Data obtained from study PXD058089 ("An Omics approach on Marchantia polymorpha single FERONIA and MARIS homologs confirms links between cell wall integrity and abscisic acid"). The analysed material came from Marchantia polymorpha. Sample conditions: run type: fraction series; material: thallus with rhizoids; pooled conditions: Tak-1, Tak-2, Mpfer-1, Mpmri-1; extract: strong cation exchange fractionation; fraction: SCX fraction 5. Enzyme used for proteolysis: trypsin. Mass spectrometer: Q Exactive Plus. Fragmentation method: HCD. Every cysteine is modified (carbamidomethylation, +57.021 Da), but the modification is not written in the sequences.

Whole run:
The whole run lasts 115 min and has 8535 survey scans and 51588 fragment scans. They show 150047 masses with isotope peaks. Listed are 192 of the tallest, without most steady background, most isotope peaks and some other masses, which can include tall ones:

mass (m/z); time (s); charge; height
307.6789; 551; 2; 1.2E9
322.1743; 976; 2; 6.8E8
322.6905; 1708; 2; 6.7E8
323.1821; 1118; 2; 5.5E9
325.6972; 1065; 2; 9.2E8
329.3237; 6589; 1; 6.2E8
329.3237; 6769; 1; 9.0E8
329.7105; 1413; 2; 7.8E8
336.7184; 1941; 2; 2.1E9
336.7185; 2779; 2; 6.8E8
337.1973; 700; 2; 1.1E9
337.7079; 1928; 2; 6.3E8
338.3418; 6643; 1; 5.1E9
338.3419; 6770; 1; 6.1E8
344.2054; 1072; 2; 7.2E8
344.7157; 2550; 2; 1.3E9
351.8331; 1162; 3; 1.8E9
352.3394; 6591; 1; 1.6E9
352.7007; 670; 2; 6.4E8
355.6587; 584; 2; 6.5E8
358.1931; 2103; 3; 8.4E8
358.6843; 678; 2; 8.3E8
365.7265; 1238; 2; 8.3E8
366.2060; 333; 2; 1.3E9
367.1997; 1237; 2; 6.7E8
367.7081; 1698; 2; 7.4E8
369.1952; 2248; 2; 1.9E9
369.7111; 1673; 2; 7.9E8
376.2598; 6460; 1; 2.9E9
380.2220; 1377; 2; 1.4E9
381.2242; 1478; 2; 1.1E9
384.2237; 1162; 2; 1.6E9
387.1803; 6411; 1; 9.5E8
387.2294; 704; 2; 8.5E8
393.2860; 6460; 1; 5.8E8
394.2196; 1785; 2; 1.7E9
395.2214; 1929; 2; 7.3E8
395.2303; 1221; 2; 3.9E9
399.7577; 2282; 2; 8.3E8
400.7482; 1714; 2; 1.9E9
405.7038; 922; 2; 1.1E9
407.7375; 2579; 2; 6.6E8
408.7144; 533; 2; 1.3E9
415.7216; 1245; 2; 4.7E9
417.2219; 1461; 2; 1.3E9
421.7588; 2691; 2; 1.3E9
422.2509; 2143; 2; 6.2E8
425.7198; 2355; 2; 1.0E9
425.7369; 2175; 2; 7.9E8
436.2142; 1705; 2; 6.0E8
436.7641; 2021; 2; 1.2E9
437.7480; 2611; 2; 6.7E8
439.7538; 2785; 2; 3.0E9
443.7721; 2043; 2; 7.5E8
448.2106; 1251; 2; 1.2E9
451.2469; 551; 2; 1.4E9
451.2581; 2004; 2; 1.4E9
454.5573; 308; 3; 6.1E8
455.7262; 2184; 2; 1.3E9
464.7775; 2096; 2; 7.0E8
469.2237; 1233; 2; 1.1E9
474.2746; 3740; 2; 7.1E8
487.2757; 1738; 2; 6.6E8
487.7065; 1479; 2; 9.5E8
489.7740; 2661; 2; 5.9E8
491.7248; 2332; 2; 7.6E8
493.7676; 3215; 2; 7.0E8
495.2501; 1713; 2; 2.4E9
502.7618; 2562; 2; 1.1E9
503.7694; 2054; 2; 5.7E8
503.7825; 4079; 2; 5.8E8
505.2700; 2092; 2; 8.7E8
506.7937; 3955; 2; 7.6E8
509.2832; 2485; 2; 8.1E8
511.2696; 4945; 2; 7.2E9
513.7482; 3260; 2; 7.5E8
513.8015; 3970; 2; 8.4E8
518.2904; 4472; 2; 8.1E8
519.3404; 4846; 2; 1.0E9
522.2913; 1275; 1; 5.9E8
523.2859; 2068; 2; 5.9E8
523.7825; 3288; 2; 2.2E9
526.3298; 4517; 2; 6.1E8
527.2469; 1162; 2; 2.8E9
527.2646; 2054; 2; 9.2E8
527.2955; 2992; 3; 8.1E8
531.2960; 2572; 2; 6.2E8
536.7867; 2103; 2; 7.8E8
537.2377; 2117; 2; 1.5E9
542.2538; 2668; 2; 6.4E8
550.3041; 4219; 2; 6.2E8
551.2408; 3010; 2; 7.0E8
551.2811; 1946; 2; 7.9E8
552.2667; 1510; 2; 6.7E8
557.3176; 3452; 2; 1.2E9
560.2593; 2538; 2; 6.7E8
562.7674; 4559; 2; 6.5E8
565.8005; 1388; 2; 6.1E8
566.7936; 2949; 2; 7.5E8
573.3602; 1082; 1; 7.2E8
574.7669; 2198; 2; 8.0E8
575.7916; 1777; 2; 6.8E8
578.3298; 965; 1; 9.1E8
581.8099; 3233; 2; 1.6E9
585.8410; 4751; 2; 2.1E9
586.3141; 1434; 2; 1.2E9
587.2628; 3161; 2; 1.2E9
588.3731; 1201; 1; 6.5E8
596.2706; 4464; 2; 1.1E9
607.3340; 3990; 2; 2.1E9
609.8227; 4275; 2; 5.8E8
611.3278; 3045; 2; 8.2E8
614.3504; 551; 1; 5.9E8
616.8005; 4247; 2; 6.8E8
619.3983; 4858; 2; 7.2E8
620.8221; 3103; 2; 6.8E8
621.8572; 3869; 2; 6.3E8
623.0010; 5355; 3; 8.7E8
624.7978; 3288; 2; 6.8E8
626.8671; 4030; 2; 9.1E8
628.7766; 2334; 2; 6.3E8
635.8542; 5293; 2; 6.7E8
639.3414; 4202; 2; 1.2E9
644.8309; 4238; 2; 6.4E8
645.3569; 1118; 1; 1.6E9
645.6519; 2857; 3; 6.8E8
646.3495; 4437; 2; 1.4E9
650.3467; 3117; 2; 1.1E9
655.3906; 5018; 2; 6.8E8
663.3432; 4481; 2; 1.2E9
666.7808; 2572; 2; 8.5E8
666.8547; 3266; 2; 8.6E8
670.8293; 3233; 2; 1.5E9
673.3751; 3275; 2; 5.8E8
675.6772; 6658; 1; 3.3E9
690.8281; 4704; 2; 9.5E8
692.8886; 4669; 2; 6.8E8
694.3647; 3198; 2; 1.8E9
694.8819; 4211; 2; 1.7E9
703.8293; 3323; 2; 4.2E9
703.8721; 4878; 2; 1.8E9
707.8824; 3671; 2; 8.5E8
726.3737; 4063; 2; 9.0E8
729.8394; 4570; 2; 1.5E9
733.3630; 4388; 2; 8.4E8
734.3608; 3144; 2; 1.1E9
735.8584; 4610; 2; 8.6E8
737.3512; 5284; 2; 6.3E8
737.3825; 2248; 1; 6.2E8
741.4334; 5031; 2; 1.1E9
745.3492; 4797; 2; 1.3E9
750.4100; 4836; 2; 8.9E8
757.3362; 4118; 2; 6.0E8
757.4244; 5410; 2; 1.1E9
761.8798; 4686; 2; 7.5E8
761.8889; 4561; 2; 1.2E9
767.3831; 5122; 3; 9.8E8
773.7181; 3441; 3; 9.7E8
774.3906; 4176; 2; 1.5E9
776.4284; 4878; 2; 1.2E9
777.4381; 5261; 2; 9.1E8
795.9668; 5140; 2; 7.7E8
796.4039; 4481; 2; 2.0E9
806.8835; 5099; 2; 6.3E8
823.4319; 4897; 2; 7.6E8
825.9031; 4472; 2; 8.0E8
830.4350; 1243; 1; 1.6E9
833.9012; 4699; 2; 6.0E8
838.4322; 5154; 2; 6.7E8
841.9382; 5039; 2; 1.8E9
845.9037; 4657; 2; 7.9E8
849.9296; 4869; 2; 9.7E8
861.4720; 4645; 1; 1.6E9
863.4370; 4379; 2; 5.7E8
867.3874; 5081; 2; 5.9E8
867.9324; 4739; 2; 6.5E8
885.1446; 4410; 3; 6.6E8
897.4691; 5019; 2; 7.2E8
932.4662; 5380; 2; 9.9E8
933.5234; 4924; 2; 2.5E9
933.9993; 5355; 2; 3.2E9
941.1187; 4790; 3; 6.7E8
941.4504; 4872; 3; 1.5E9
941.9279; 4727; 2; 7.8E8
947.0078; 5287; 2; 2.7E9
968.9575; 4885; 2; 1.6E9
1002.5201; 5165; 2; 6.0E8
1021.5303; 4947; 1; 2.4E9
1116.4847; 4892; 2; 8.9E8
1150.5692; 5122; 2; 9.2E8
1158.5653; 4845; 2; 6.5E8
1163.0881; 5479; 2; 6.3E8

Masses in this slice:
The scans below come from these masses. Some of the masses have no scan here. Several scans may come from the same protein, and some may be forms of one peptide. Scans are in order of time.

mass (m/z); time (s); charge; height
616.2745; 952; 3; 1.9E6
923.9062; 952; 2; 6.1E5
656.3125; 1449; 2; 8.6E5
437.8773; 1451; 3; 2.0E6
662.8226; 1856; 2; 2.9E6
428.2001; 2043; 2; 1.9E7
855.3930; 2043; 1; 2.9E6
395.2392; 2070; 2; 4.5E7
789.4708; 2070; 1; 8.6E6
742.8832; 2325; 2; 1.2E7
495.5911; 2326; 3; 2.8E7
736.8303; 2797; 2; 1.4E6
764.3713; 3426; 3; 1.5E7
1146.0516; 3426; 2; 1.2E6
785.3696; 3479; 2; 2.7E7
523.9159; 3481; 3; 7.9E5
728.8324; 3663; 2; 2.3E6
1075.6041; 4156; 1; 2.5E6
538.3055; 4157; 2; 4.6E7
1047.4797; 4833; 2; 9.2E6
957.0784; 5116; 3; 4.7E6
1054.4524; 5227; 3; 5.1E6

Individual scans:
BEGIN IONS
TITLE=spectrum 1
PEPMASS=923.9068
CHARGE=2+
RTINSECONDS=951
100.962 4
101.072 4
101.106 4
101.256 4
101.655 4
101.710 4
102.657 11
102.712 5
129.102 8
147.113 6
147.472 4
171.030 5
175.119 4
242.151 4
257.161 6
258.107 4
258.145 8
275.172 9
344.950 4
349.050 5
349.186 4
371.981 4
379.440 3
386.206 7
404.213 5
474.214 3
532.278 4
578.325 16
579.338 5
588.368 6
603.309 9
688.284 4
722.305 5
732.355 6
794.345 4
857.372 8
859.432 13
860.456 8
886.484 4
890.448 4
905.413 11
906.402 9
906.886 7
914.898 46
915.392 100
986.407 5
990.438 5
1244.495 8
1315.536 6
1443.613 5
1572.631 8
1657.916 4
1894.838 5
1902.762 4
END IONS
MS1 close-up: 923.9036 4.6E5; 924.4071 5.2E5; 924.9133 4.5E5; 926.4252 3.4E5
Peptide matches: {"QRQEEADEEEAQEQK": "99%"}
From: DM2 domain-containing protein (AXG93_3241s1070, A0A176W7R5)
Assigned peaks: prec-NH3++ at 915.392; prec-H2O++ at 914.898; y5 at 603.309; y2 at 275.172; y2-NH3 at 258.145; b13 at 1572.631; b7 at 857.372; b10 at 1244.495; y1-H2O at 129.102; y3-H2O at 386.206; y2-H2O at 257.161; y1 at 147.113; b11 at 1315.536; y6 at 732.355; y3 at 404.213; b12 at 1443.613; b12++ at 722.305; y8 at 990.438; b8 at 986.407; y4 at 532.278; a1 at 101.072; internal QE at 258.107; Imm-K at 101.106

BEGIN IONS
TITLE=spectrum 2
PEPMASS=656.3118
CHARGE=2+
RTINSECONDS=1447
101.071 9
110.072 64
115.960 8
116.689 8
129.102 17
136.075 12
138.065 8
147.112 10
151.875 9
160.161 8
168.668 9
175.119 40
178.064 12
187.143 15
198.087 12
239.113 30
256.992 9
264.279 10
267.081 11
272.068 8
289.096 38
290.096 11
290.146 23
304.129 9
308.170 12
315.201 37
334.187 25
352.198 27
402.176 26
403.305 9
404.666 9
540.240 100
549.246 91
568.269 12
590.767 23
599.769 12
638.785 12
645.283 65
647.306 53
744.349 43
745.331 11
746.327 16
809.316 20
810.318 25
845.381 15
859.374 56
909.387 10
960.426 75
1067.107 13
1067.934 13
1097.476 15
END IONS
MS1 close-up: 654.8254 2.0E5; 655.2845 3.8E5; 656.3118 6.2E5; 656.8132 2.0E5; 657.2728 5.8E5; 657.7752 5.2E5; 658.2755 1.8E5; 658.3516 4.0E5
Peptide matches: {"LTHTDVPEEDR": "99%"}
From: Activator of Hsp90 ATPase AHSA1-like N-terminal domain-containing protein (AXG93_4022s1090, A0A176VZB0)
Assigned peaks: y9-H2O++ at 540.240; y9++ at 549.246; y8 at 960.426; y5 at 645.283; Imm-H at 110.072; y7 at 859.374; prec-H2O++ at 647.306; y6 at 744.349; y1 at 175.119; internal TH at 239.113; b3 at 352.198; b3-H2O at 334.187; y10-H2O++ at 590.767; y2 at 290.146; a2 at 187.143; y9 at 1097.476; b5 at 568.269; y10++ at 599.769

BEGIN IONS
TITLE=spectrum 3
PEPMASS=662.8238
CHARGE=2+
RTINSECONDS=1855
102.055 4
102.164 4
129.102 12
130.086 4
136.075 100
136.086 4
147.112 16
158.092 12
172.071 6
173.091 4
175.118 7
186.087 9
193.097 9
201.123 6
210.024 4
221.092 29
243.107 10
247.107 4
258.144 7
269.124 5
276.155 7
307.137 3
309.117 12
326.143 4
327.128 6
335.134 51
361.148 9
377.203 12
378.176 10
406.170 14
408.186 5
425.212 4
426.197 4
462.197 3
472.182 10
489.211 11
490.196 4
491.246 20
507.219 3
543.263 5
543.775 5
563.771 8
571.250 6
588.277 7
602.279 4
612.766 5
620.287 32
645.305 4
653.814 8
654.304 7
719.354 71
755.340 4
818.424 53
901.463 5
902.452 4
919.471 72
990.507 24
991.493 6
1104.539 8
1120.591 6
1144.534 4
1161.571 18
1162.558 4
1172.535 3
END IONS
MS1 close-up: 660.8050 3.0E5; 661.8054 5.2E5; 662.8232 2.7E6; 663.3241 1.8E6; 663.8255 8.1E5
Peptide matches: {"YGNATVVENTEK": "99%"}
From: Activator of Hsp90 ATPase AHSA1-like N-terminal domain-containing protein (AXG93_4022s1090, A0A176VZB0)
Assigned peaks: Imm-Y at 136.075; y8 at 919.471; y6 at 719.354; y7 at 818.424; b3 at 335.134; y5 at 620.287; b2 at 221.092; y9 at 990.507; y4 at 491.246; y11 at 1161.571; y1 at 147.112; b4 at 406.170; y1-H2O at 129.102; internal NA-CO at 158.092; y3 at 377.203; b5-H2O at 489.211; a4 at 378.176; internal GNA at 243.107; a2 at 193.097; internal NA at 186.087; prec-H2O++ at 653.814; y2 at 276.155; y2-H2O at 258.144; b6-H2O at 588.277; prec-NH3++ at 654.304; internal GN at 172.071; internal TV at 201.123; y10-H2O++ at 543.775; y8-H2O at 901.463; y1-NH3 at 130.086; b5-NH3 at 490.196; y5-H2O at 602.279; internal AT at 173.091; y8-NH3 at 902.452; Imm-E at 102.055; b5 at 507.219; a3 at 307.137

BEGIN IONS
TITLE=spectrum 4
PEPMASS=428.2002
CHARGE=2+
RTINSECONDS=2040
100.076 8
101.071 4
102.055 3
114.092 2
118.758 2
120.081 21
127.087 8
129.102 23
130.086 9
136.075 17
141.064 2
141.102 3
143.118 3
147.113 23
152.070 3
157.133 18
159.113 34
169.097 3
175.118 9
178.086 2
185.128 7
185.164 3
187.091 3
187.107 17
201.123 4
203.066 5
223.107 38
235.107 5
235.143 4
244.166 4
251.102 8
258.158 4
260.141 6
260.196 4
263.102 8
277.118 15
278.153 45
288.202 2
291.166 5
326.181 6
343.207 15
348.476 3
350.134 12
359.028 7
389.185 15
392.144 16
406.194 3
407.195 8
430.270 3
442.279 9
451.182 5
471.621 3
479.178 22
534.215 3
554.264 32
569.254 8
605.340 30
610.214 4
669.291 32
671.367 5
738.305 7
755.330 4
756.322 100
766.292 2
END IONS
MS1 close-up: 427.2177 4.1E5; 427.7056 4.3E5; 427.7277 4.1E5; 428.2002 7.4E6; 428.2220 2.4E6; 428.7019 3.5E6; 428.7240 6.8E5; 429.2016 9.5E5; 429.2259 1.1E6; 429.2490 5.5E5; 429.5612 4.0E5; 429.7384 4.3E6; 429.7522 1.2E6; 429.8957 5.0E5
Peptide matches: {"VSDFEMK": "99%"}
From: DNA sliding clamp PCNA (AXG93_1823s1010, A0A176VWJ6)
Assigned peaks: y6 at 756.322; y2 at 278.153; a2 at 159.113; y5 at 669.291; y4 at 554.264; y1-H2O at 129.102; y1 at 147.113; internal SDFE at 479.178; Imm-F at 120.081; b2 at 187.107; internal DFE at 392.144; internal FE at 277.118; y3-H2O at 389.185; internal SDF at 350.134; y1-NH3 at 130.086; y3 at 407.195; internal DF at 263.102; y6-H2O at 738.305; y2-H2O at 260.141; internal DF-CO at 235.107; internal SD at 203.066; b2-H2O at 169.097; Imm-E at 102.055

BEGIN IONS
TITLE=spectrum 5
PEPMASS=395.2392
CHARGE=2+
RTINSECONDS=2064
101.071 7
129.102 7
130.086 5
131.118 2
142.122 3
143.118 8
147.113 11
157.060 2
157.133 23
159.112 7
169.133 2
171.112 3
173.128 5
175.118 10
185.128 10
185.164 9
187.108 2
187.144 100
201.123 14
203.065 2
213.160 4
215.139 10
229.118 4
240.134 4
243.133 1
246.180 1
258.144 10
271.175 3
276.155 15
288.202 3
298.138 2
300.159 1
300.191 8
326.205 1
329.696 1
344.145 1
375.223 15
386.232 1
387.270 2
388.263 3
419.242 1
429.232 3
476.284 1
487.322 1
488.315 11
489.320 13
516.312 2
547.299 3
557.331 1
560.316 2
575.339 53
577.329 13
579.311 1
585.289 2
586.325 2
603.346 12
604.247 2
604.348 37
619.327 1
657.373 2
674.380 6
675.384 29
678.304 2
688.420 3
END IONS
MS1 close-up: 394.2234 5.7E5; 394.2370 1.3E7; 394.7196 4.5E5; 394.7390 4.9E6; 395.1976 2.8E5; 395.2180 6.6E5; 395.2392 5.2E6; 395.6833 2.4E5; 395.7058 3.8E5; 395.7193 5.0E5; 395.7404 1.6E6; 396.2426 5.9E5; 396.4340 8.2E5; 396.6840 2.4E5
Peptide matches: {"TISIVEK": "99%"}
From: Activator of Hsp90 ATPase AHSA1-like N-terminal domain-containing protein (AXG93_4022s1090, A0A176VZB0)
Assigned peaks: a2 at 187.144; y5 at 575.339; y2 at 276.155; y3 at 375.223; internal IS at 201.123; y1 at 147.113; b2 at 215.139; y2-H2O at 258.144; internal IV-CO at 185.164; internal SIV at 300.191; y1-H2O at 129.102; internal IS-CO at 173.128; y1-NH3 at 130.086; internal VE at 229.118; internal IV at 213.160; y6 at 688.420; internal SIVE at 429.232; prec-H2O++ at 386.232; y5-H2O at 557.331

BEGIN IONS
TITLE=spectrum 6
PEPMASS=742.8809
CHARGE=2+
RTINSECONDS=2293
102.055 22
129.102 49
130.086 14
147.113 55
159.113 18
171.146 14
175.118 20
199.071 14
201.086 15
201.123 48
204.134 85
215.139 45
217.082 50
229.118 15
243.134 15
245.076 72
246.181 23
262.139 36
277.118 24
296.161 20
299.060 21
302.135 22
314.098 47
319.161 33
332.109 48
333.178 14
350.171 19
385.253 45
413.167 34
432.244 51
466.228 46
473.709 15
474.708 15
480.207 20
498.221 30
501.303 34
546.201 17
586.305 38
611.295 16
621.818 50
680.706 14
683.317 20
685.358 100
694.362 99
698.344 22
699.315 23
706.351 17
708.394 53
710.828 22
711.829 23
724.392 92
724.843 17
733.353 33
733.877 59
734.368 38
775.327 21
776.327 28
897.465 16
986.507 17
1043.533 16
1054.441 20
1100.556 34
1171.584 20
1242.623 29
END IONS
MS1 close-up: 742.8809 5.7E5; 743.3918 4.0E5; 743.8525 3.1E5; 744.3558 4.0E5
Peptide matches: {"EIAAGGPAKDELEGK": "99%"}
From: Activator of Hsp90 ATPase AHSA1-like N-terminal domain-containing protein (AXG93_4022s1090, A0A176VZB0)
Assigned peaks: y2 at 204.134; prec-H2O++ at 733.877; y1 at 147.113; y13++ at 621.818; y1-H2O at 129.102; a2 at 215.139; y12++ at 586.305; prec-NH3++ at 734.368; y11 at 1100.556; y13 at 1242.623; a1 at 102.055; b3-H2O at 296.161; y12 at 1171.584; y9 at 986.507; y10 at 1043.533; b2 at 243.134; y1-NH3 at 130.086; y3 at 333.178

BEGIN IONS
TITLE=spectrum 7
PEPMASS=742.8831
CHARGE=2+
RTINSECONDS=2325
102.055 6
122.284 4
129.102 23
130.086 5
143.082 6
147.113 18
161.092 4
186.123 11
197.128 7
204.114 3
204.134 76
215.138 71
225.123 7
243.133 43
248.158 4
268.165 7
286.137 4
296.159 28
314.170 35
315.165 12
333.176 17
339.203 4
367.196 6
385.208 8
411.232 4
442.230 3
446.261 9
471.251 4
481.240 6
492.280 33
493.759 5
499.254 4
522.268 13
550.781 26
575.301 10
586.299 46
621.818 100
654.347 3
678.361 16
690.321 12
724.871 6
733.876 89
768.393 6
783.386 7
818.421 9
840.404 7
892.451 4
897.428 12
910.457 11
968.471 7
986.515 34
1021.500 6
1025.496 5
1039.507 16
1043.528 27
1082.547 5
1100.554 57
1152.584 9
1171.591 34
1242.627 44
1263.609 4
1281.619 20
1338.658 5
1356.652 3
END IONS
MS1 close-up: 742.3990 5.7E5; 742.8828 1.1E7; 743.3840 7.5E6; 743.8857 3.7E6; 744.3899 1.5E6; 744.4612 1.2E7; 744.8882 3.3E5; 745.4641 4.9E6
The same precursor as scan 6. The peaks in common include that scan's y3, y9, y10, y11, y12, y12++, y13 and y13++.
Peptide matches: {"EIAAGGPAKDELEGK": "99%"}
From: Activator of Hsp90 ATPase AHSA1-like N-terminal domain-containing protein (AXG93_4022s1090, A0A176VZB0)
Assigned peaks: y13++ at 621.818; prec-H2O++ at 733.876; y2 at 204.134; a2 at 215.138; y11 at 1100.554; y12++ at 586.299; y13 at 1242.627; b2 at 243.133; b3 at 314.170; y12 at 1171.591; y9 at 986.515; b3-H2O at 296.159; y10 at 1043.528; y11++ at 550.781; y1-H2O at 129.102; b13 at 1281.619; y1 at 147.113; y3 at 333.176; y14++ at 678.361; b11 at 1039.507; y10++ at 522.268; y3-H2O at 315.165; y6 at 690.321; y2-H2O at 186.123; b10 at 910.457; y5 at 575.301; y7 at 818.421; y4 at 446.261; b12 at 1152.584; b4 at 385.208; b2-H2O at 225.123; a1 at 102.055; internal AA at 143.082; b4-H2O at 367.196; b11-H2O at 1021.500; b6-H2O at 481.240; y11-H2O at 1082.547; y1-NH3 at 130.086; y9++ at 493.759; b14 at 1338.658; b6 at 499.254; a6 at 471.251; b10-H2O at 892.451; b13-H2O at 1263.609; b5 at 442.230; internal PAKDEL at 654.347

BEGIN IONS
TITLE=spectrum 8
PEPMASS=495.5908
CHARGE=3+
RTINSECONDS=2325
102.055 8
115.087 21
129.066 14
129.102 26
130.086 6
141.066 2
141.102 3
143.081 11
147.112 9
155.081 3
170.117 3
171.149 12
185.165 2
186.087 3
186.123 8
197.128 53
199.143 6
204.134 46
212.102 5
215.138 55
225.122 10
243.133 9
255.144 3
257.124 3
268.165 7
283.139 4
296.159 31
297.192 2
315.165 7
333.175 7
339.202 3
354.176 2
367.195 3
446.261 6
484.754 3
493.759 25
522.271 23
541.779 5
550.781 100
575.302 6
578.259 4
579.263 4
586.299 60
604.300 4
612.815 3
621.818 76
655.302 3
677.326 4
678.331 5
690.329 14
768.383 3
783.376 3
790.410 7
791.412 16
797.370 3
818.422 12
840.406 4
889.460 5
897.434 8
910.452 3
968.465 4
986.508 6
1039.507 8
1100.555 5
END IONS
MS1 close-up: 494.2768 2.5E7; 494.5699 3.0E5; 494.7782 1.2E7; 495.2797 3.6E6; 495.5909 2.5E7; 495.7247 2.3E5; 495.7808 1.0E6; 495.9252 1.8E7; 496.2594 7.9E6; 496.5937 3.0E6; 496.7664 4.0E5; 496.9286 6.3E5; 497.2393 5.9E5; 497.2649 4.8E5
The same neutral mass as scan 7, in a different charge state and at about the same time. The peaks in common include that scan's y7, y9, y9++, y10++, y11, y11++, y12++ and y13++.
Peptide matches: {"EIAAGGPAKDELEGK": "99%"}
From: Activator of Hsp90 ATPase AHSA1-like N-terminal domain-containing protein (AXG93_4022s1090, A0A176VZB0)
Assigned peaks: y11++ at 550.781; y13++ at 621.818; y12++ at 586.299; a2 at 215.138; y2 at 204.134; b3-H2O at 296.159; y1-H2O at 129.102; y9++ at 493.759; y10++ at 522.271; internal AA-CO at 115.087; y6 at 690.329; internal AG at 129.066; y7 at 818.422; internal AA at 143.081; b2-H2O at 225.122; y1 at 147.112; b2 at 243.133; y2-H2O at 186.123; a1 at 102.055; b11 at 1039.507; y3 at 333.175; y3-H2O at 315.165; y5 at 575.302; y9 at 986.508; y1-NH3 at 130.086; y4 at 446.261; y8 at 889.460; y11-H2O++ at 541.779; internal GGP at 212.102; y11 at 1100.555; internal AGGP at 283.139; internal GP at 155.081; b10 at 910.452; y13-H2O++ at 612.815; b4-H2O at 367.195; internal AAGG at 257.124; y9-H2O++ at 484.754; internal AGG at 186.087; internal PAK at 297.192

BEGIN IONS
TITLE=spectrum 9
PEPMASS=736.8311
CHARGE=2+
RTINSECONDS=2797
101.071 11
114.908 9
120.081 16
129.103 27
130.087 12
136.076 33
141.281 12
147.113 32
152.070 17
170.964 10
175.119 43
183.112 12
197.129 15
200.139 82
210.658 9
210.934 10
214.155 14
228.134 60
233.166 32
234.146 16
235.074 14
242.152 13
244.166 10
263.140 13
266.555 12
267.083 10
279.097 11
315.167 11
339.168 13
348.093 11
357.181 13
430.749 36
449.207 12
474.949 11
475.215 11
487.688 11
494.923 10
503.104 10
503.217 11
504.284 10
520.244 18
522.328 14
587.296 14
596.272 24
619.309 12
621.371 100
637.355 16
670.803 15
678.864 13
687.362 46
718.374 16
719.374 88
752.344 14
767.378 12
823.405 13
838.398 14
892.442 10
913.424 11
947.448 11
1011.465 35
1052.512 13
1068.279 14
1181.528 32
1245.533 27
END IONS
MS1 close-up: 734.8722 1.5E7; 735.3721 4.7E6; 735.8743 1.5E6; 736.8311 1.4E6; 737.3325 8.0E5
Peptide matches: {"NLSM[Oxidation]GMNLTNM[Oxidation]SK": "98%"}
From: DNA sliding clamp PCNA (AXG93_1823s1010, A0A176VWJ6)
Assigned peaks: a2 at 200.139; b2 at 228.134; y9 at 1011.465; y11-CH4SO at 1181.528; y1 at 147.113; y1-H2O at 129.103; y11 at 1245.533; y5 at 596.272; y2 at 234.146; y12-H2O++ at 670.803; y7 at 823.405; y1-NH3 at 130.087; b3 at 315.167

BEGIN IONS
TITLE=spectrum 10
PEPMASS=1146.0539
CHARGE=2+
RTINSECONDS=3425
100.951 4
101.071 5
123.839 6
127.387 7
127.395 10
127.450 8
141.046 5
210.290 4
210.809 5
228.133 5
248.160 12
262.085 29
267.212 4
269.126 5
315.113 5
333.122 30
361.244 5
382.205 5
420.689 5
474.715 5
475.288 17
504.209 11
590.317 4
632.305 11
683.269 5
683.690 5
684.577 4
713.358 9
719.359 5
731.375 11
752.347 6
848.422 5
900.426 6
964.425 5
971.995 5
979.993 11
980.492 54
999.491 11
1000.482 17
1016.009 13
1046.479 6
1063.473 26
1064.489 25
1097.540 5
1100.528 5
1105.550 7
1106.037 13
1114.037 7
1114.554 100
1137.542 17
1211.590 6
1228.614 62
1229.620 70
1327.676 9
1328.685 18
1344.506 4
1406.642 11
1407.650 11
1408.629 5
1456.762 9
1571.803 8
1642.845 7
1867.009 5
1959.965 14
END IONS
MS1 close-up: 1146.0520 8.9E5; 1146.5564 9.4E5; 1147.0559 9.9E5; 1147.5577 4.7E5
Peptide matches: {"M[Oxidation]NAPGYADKVPANVQEDNLTK": "90%"}
From: valine--tRNA ligase (AXG93_1390s1080, A0A176W9S8)
Assigned peaks: y11 isotope at 1229.620; y11 at 1228.614; b3 at 333.122; b2 at 262.085; b20-NH3++ at 1064.489; prec-NH3++ at 1137.542; y4 at 475.288; y2 at 248.160; internal PGYAD at 504.209; y18++ at 979.993; internal PGYADK at 632.305; b10-CH4SO at 999.491; y12 at 1327.676; b9-CH4SO at 900.426; y11-NH3 at 1211.590; Imm-Q at 101.071; b9 at 964.425; y6 at 719.359; b3-CH4SO at 269.126; internal VQ at 228.133; y3 at 361.244; internal VPAN at 382.205; b3-H2O at 315.113; y5 at 590.317

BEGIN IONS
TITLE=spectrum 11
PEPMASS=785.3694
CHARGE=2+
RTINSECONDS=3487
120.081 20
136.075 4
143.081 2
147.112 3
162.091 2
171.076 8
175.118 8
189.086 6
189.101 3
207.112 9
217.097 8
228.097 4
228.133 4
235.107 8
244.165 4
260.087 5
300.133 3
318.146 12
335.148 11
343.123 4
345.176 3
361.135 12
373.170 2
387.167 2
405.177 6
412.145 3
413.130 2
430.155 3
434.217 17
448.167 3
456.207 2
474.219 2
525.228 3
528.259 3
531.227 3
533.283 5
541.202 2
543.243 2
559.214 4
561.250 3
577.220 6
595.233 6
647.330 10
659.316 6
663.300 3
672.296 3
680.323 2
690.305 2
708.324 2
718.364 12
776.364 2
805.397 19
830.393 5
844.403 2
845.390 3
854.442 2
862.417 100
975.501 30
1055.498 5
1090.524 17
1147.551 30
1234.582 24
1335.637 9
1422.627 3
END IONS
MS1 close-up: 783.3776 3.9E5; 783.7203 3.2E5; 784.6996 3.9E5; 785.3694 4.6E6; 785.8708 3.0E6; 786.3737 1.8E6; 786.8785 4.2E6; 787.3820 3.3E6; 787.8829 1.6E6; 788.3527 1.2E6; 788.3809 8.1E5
Peptide matches: {"FSTSGDIGSANVVCR": "99%"}
From: DNA sliding clamp PCNA (AXG93_1823s1010, A0A176VWJ6)
Assigned peaks: y8 at 862.417; y9 at 975.501; y11 at 1147.551; y12 at 1234.582; Imm-F at 120.081; y7 at 805.397; y3 at 434.217; y10 at 1090.524; b3-H2O at 318.146; y6 at 718.364; internal TSGD at 361.135; y2 at 335.148; y5 at 647.330; y13 at 1335.637; a2 at 207.112; b2 at 235.107; y1 at 175.118; b2-H2O at 217.097; internal ST-H2O at 171.076; b6 at 595.233; b4-H2O at 405.177; b6-H2O at 577.220; y13-H2O++ at 659.316; internal ST at 189.086; internal SGD at 260.087; y4 at 533.283; y8-NH3 at 845.390; b7-H2O at 690.305; y8-H2O at 844.403; a7 at 680.323; internal SGDI at 373.170; prec-H2O++ at 776.364; b7 at 708.324

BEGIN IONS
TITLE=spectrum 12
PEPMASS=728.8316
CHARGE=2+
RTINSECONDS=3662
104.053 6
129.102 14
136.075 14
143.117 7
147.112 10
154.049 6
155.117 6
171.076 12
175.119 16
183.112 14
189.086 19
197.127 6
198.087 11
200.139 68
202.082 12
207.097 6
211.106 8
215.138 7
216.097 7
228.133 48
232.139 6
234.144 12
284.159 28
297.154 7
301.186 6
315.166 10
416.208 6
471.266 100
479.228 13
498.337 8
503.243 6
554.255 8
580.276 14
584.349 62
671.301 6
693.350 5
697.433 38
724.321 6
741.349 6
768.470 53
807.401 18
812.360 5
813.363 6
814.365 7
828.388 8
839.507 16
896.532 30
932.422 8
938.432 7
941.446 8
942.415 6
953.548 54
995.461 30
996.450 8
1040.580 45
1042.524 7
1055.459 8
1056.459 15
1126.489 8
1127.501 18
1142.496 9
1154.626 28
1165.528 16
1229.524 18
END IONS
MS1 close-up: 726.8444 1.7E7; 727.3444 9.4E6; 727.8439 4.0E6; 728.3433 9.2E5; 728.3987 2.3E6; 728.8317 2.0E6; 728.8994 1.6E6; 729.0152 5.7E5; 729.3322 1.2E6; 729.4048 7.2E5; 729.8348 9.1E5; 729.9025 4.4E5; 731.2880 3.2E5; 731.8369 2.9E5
Compared with scan 9, the neutral mass is about 16.00 Da lighter. Shared peaks include scan 9's b2, b3, y1 and y2. Shifted by that mass: scan 9's y5 to 580.276, y7 to 807.401, y9 to 995.461, y11 to 1229.524.
Peptide matches: {"NLSM[Oxidation]GMNLTNMSK": "99%"}
From: DNA sliding clamp PCNA (AXG93_1823s1010, A0A176VWJ6)
Assigned peaks: a2 at 200.139; b2 at 228.133; y9 at 995.461; y11 at 1229.524; y7 at 807.401; y11-CH4SO at 1165.528; y5 at 580.276; y1-H2O at 129.102; y4 at 479.228; y2 at 234.144; b3 at 315.166; y1 at 147.112; y10 at 1142.496; b2-NH3 at 211.106; b3-H2O at 297.154; y8 at 938.432; Imm-M at 104.053; y6 at 693.350

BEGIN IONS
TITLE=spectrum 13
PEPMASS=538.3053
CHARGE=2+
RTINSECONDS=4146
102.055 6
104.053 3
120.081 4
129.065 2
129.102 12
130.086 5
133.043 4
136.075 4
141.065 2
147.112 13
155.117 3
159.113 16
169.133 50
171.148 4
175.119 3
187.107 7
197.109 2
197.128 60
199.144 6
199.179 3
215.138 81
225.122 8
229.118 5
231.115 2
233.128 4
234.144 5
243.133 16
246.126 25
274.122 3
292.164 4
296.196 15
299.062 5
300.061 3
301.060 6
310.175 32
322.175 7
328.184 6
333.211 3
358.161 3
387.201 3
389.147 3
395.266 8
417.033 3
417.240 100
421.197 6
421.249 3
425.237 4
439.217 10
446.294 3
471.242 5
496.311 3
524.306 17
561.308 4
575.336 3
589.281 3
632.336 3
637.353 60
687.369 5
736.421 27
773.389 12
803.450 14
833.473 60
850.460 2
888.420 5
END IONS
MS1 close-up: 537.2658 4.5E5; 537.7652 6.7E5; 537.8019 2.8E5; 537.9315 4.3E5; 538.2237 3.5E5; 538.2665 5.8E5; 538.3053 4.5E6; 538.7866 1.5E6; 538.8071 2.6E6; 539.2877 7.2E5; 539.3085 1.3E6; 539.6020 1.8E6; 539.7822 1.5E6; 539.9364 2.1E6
Peptide matches: {"ELPVVVEYK": "95%"}
From: DNA sliding clamp PCNA (AXG93_1823s1010, A0A176VWJ6)
Assigned peaks: y7++ at 417.240; a2 at 215.138; y5 at 637.353; y7 at 833.473; internal PV at 197.128; internal PV-CO at 169.133; y2 at 310.175; y6 at 736.421; internal PVVVE at 524.306; b2 at 243.133; internal PVV at 296.196; y1 at 147.112; y1-H2O at 129.102; y3 at 439.217; b2-H2O at 225.122; internal PVVV at 395.266; b3-H2O at 322.175; internal VVE at 328.184; internal VV at 199.144; a1 at 102.055; y1-NH3 at 130.086; internal VE at 229.118; internal PVVVEY at 687.369; Imm-Y at 136.075; internal VV-CO at 171.148; y2-H2O at 292.164

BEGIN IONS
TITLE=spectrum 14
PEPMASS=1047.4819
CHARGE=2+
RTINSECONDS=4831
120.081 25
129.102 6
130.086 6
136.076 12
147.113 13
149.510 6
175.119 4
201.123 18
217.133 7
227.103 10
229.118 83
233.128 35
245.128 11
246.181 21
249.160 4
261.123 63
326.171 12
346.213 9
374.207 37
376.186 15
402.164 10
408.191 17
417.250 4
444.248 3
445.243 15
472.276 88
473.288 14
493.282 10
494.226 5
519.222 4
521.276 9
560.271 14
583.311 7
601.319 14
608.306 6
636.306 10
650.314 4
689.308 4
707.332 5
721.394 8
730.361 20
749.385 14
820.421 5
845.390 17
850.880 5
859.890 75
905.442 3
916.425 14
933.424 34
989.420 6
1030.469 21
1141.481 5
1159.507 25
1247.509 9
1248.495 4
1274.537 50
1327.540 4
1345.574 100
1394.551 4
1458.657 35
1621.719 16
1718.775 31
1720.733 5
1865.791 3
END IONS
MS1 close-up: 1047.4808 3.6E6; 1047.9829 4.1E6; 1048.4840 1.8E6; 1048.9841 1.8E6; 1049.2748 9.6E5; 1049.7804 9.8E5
Peptide matches: {"VEFPYIADENADEEPEVK": "99%"}
From: Activator of Hsp90 ATPase AHSA1-like N-terminal domain-containing protein (AXG93_4022s1090, A0A176VZB0)
Assigned peaks: y12 at 1345.574; y4 at 472.276; b2 at 229.118; y15++ at 859.890; internal PY at 261.123; y11 at 1274.537; internal PYI at 374.207; internal PY-CO at 233.128; y13 at 1458.657; y16++ at 933.424; y15 at 1718.775; Imm-F at 120.081; y10 at 1159.507; y9 at 1030.469; y2 at 246.181; y6 at 730.361; a2 at 201.123; internal FPY at 408.191; y7 at 845.390; y14 at 1621.719; b3 at 376.186; internal PYIA at 445.243; y5 at 601.319; b6 at 749.385; internal PYIAD at 560.271; y8 at 916.425; y1 at 147.113; Imm-Y at 136.076; internal PEV at 326.171; internal FP at 245.128; b5 at 636.306; internal EP at 227.103; internal FPYI at 521.276; a6 at 721.394; y5-H2O at 583.311; internal FP-CO at 217.133; y1-NH3 at 130.086; y1-H2O at 129.102; a5 at 608.306; y15-H2O++ at 850.880; b7 at 820.421; internal PYIADE at 689.308

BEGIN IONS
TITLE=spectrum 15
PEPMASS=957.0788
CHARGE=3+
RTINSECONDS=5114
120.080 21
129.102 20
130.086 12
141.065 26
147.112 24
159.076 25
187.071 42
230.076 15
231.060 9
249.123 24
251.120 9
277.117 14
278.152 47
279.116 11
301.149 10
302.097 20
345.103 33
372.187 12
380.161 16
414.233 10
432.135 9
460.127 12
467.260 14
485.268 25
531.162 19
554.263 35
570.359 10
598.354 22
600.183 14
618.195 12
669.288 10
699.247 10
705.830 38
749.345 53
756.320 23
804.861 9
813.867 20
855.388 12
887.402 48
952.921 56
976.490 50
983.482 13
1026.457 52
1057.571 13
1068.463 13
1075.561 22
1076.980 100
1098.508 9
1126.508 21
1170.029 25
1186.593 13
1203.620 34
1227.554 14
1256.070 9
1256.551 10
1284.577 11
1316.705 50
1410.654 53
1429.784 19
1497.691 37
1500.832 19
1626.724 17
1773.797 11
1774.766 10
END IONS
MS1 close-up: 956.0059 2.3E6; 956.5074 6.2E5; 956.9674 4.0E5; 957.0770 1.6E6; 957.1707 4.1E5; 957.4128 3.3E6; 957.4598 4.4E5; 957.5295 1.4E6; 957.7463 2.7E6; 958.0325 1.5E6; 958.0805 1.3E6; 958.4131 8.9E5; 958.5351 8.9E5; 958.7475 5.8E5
Compared with scan 4, the neutral mass is about 2013.83 Da heavier. Shared peaks include scan 4's y1, y2, y4, y5 and y6.
Peptide matches: {"ADDGGDSVTFMFESPSQDKVSDFEMK": "99%"}
From: DNA sliding clamp PCNA (AXG93_1823s1010, A0A176VWJ6)
Assigned peaks: y18++ at 1076.980; y16++ at 952.921; y13++ at 749.345; y12 at 1410.654; y17++ at 1026.457; y15++ at 887.402; y2 at 278.152; b2 at 187.071; y12++ at 705.830; y13 at 1497.691; y4 at 554.263; internal DDGG at 345.103; a2 at 159.076; y20++ at 1170.029; internal TF at 249.123; y1 at 147.112; y6 at 756.320; Imm-F at 120.080; y19++ at 1126.508; y1-H2O at 129.102; y14++ at 813.867; b3 at 302.097; b6 at 531.162; y14 at 1626.724; internal TFM at 380.161; internal DGG at 230.076; internal FE at 277.117; b7-H2O at 600.183; y18-NH3++ at 1068.463; y8 at 983.482; internal QDK at 372.187; y1-NH3 at 130.086; b7 at 618.195; y7 at 855.388; y15 at 1773.797; internal FM at 279.116; y5 at 669.288; internal FM-CO at 251.120; y14-H2O++ at 804.861; y9 at 1098.508; internal DD at 231.060
Probable co-eluting peptide: LSGGVAIIQVGAQTETELK/2 at m/z 957.53, with b5 at 414.233; b6 at 485.268; b7 at 598.354; y9 at 976.490; y10 at 1075.561; y11 at 1203.620; y12 at 1316.705; y13 at 1429.784

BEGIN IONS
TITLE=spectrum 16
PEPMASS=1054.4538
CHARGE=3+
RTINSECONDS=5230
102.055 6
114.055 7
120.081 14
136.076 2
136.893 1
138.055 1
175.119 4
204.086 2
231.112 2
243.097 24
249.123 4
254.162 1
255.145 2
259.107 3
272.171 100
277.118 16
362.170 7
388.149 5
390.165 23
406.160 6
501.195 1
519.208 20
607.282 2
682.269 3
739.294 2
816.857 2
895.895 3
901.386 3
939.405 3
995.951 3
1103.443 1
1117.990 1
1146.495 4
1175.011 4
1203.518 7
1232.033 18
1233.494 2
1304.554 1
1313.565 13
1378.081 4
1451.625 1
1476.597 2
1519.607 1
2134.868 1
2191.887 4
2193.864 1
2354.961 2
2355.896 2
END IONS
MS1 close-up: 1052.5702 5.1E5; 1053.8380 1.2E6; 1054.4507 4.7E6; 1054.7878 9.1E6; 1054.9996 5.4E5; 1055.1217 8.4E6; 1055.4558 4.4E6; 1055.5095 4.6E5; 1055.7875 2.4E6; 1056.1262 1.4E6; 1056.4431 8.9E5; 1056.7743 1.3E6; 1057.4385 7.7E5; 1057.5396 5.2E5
Peptide matches: no reliable match

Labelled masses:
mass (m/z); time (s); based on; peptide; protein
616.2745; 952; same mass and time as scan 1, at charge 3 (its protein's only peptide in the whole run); QRQEEADEEEAQEQK; DM2 domain-containing protein (A0A176W7R5) (rests on one peptide)
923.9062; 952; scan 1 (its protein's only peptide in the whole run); QRQEEADEEEAQEQK; DM2 domain-containing protein (A0A176W7R5) (rests on one peptide)
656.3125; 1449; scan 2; LTHTDVPEEDR; Activator of Hsp90 ATPase AHSA1-like N-terminal domain-containing protein (A0A176VZB0)
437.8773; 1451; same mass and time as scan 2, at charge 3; LTHTDVPEEDR; Activator of Hsp90 ATPase AHSA1-like N-terminal domain-containing protein (A0A176VZB0)
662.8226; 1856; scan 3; YGNATVVENTEK; Activator of Hsp90 ATPase AHSA1-like N-terminal domain-containing protein (A0A176VZB0)
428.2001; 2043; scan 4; VSDFEMK; DNA sliding clamp PCNA (A0A176VWJ6)
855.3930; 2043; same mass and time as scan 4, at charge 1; VSDFEMK; DNA sliding clamp PCNA (A0A176VWJ6)
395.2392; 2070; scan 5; TISIVEK; Activator of Hsp90 ATPase AHSA1-like N-terminal domain-containing protein (A0A176VZB0)
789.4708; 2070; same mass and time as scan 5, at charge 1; TISIVEK; Activator of Hsp90 ATPase AHSA1-like N-terminal domain-containing protein (A0A176VZB0)
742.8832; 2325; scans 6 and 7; EIAAGGPAKDELEGK; Activator of Hsp90 ATPase AHSA1-like N-terminal domain-containing protein (A0A176VZB0)
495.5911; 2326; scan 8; EIAAGGPAKDELEGK; Activator of Hsp90 ATPase AHSA1-like N-terminal domain-containing protein (A0A176VZB0)
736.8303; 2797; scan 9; NLSM[Oxidation]GMNLTNM[Oxidation]SK; DNA sliding clamp PCNA (A0A176VWJ6)
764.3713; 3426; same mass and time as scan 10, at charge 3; M[Oxidation]NAPGYADKVPANVQEDNLTK; valine--tRNA ligase (A0A176W9S8)
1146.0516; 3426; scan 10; M[Oxidation]NAPGYADKVPANVQEDNLTK; valine--tRNA ligase (A0A176W9S8)
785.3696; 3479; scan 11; FSTSGDIGSANVVCR; DNA sliding clamp PCNA (A0A176VWJ6)
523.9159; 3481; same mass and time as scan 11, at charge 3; FSTSGDIGSANVVCR; DNA sliding clamp PCNA (A0A176VWJ6)
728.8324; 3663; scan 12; NLSM[Oxidation]GMNLTNMSK; DNA sliding clamp PCNA (A0A176VWJ6)
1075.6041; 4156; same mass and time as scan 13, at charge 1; ELPVVVEYK; DNA sliding clamp PCNA (A0A176VWJ6)
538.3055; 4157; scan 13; ELPVVVEYK; DNA sliding clamp PCNA (A0A176VWJ6)
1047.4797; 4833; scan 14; VEFPYIADENADEEPEVK; Activator of Hsp90 ATPase AHSA1-like N-terminal domain-containing protein (A0A176VZB0)
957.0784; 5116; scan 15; ADDGGDSVTFMFESPSQDKVSDFEMK; DNA sliding clamp PCNA (A0A176VWJ6)
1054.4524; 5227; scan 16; unassigned; -

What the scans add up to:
- Scans 2, 3, 5, 6, 7, 8 and 14: 5 peptides of Activator of Hsp90 ATPase AHSA1-like N-terminal domain-containing protein (AXG93_4022s1090, A0A176VZB0). These scans cover residues 110-127, 162-176, 215-221 and 310-332 of its 350 residues.
- Scans 4, 9, 11, 12, 13 and 15: 5 peptides of DNA sliding clamp PCNA (AXG93_1823s1010, A0A176VWJ6). These scans cover residues 206-218, 233-258, 310-324 and 373-381 of its 404 residues.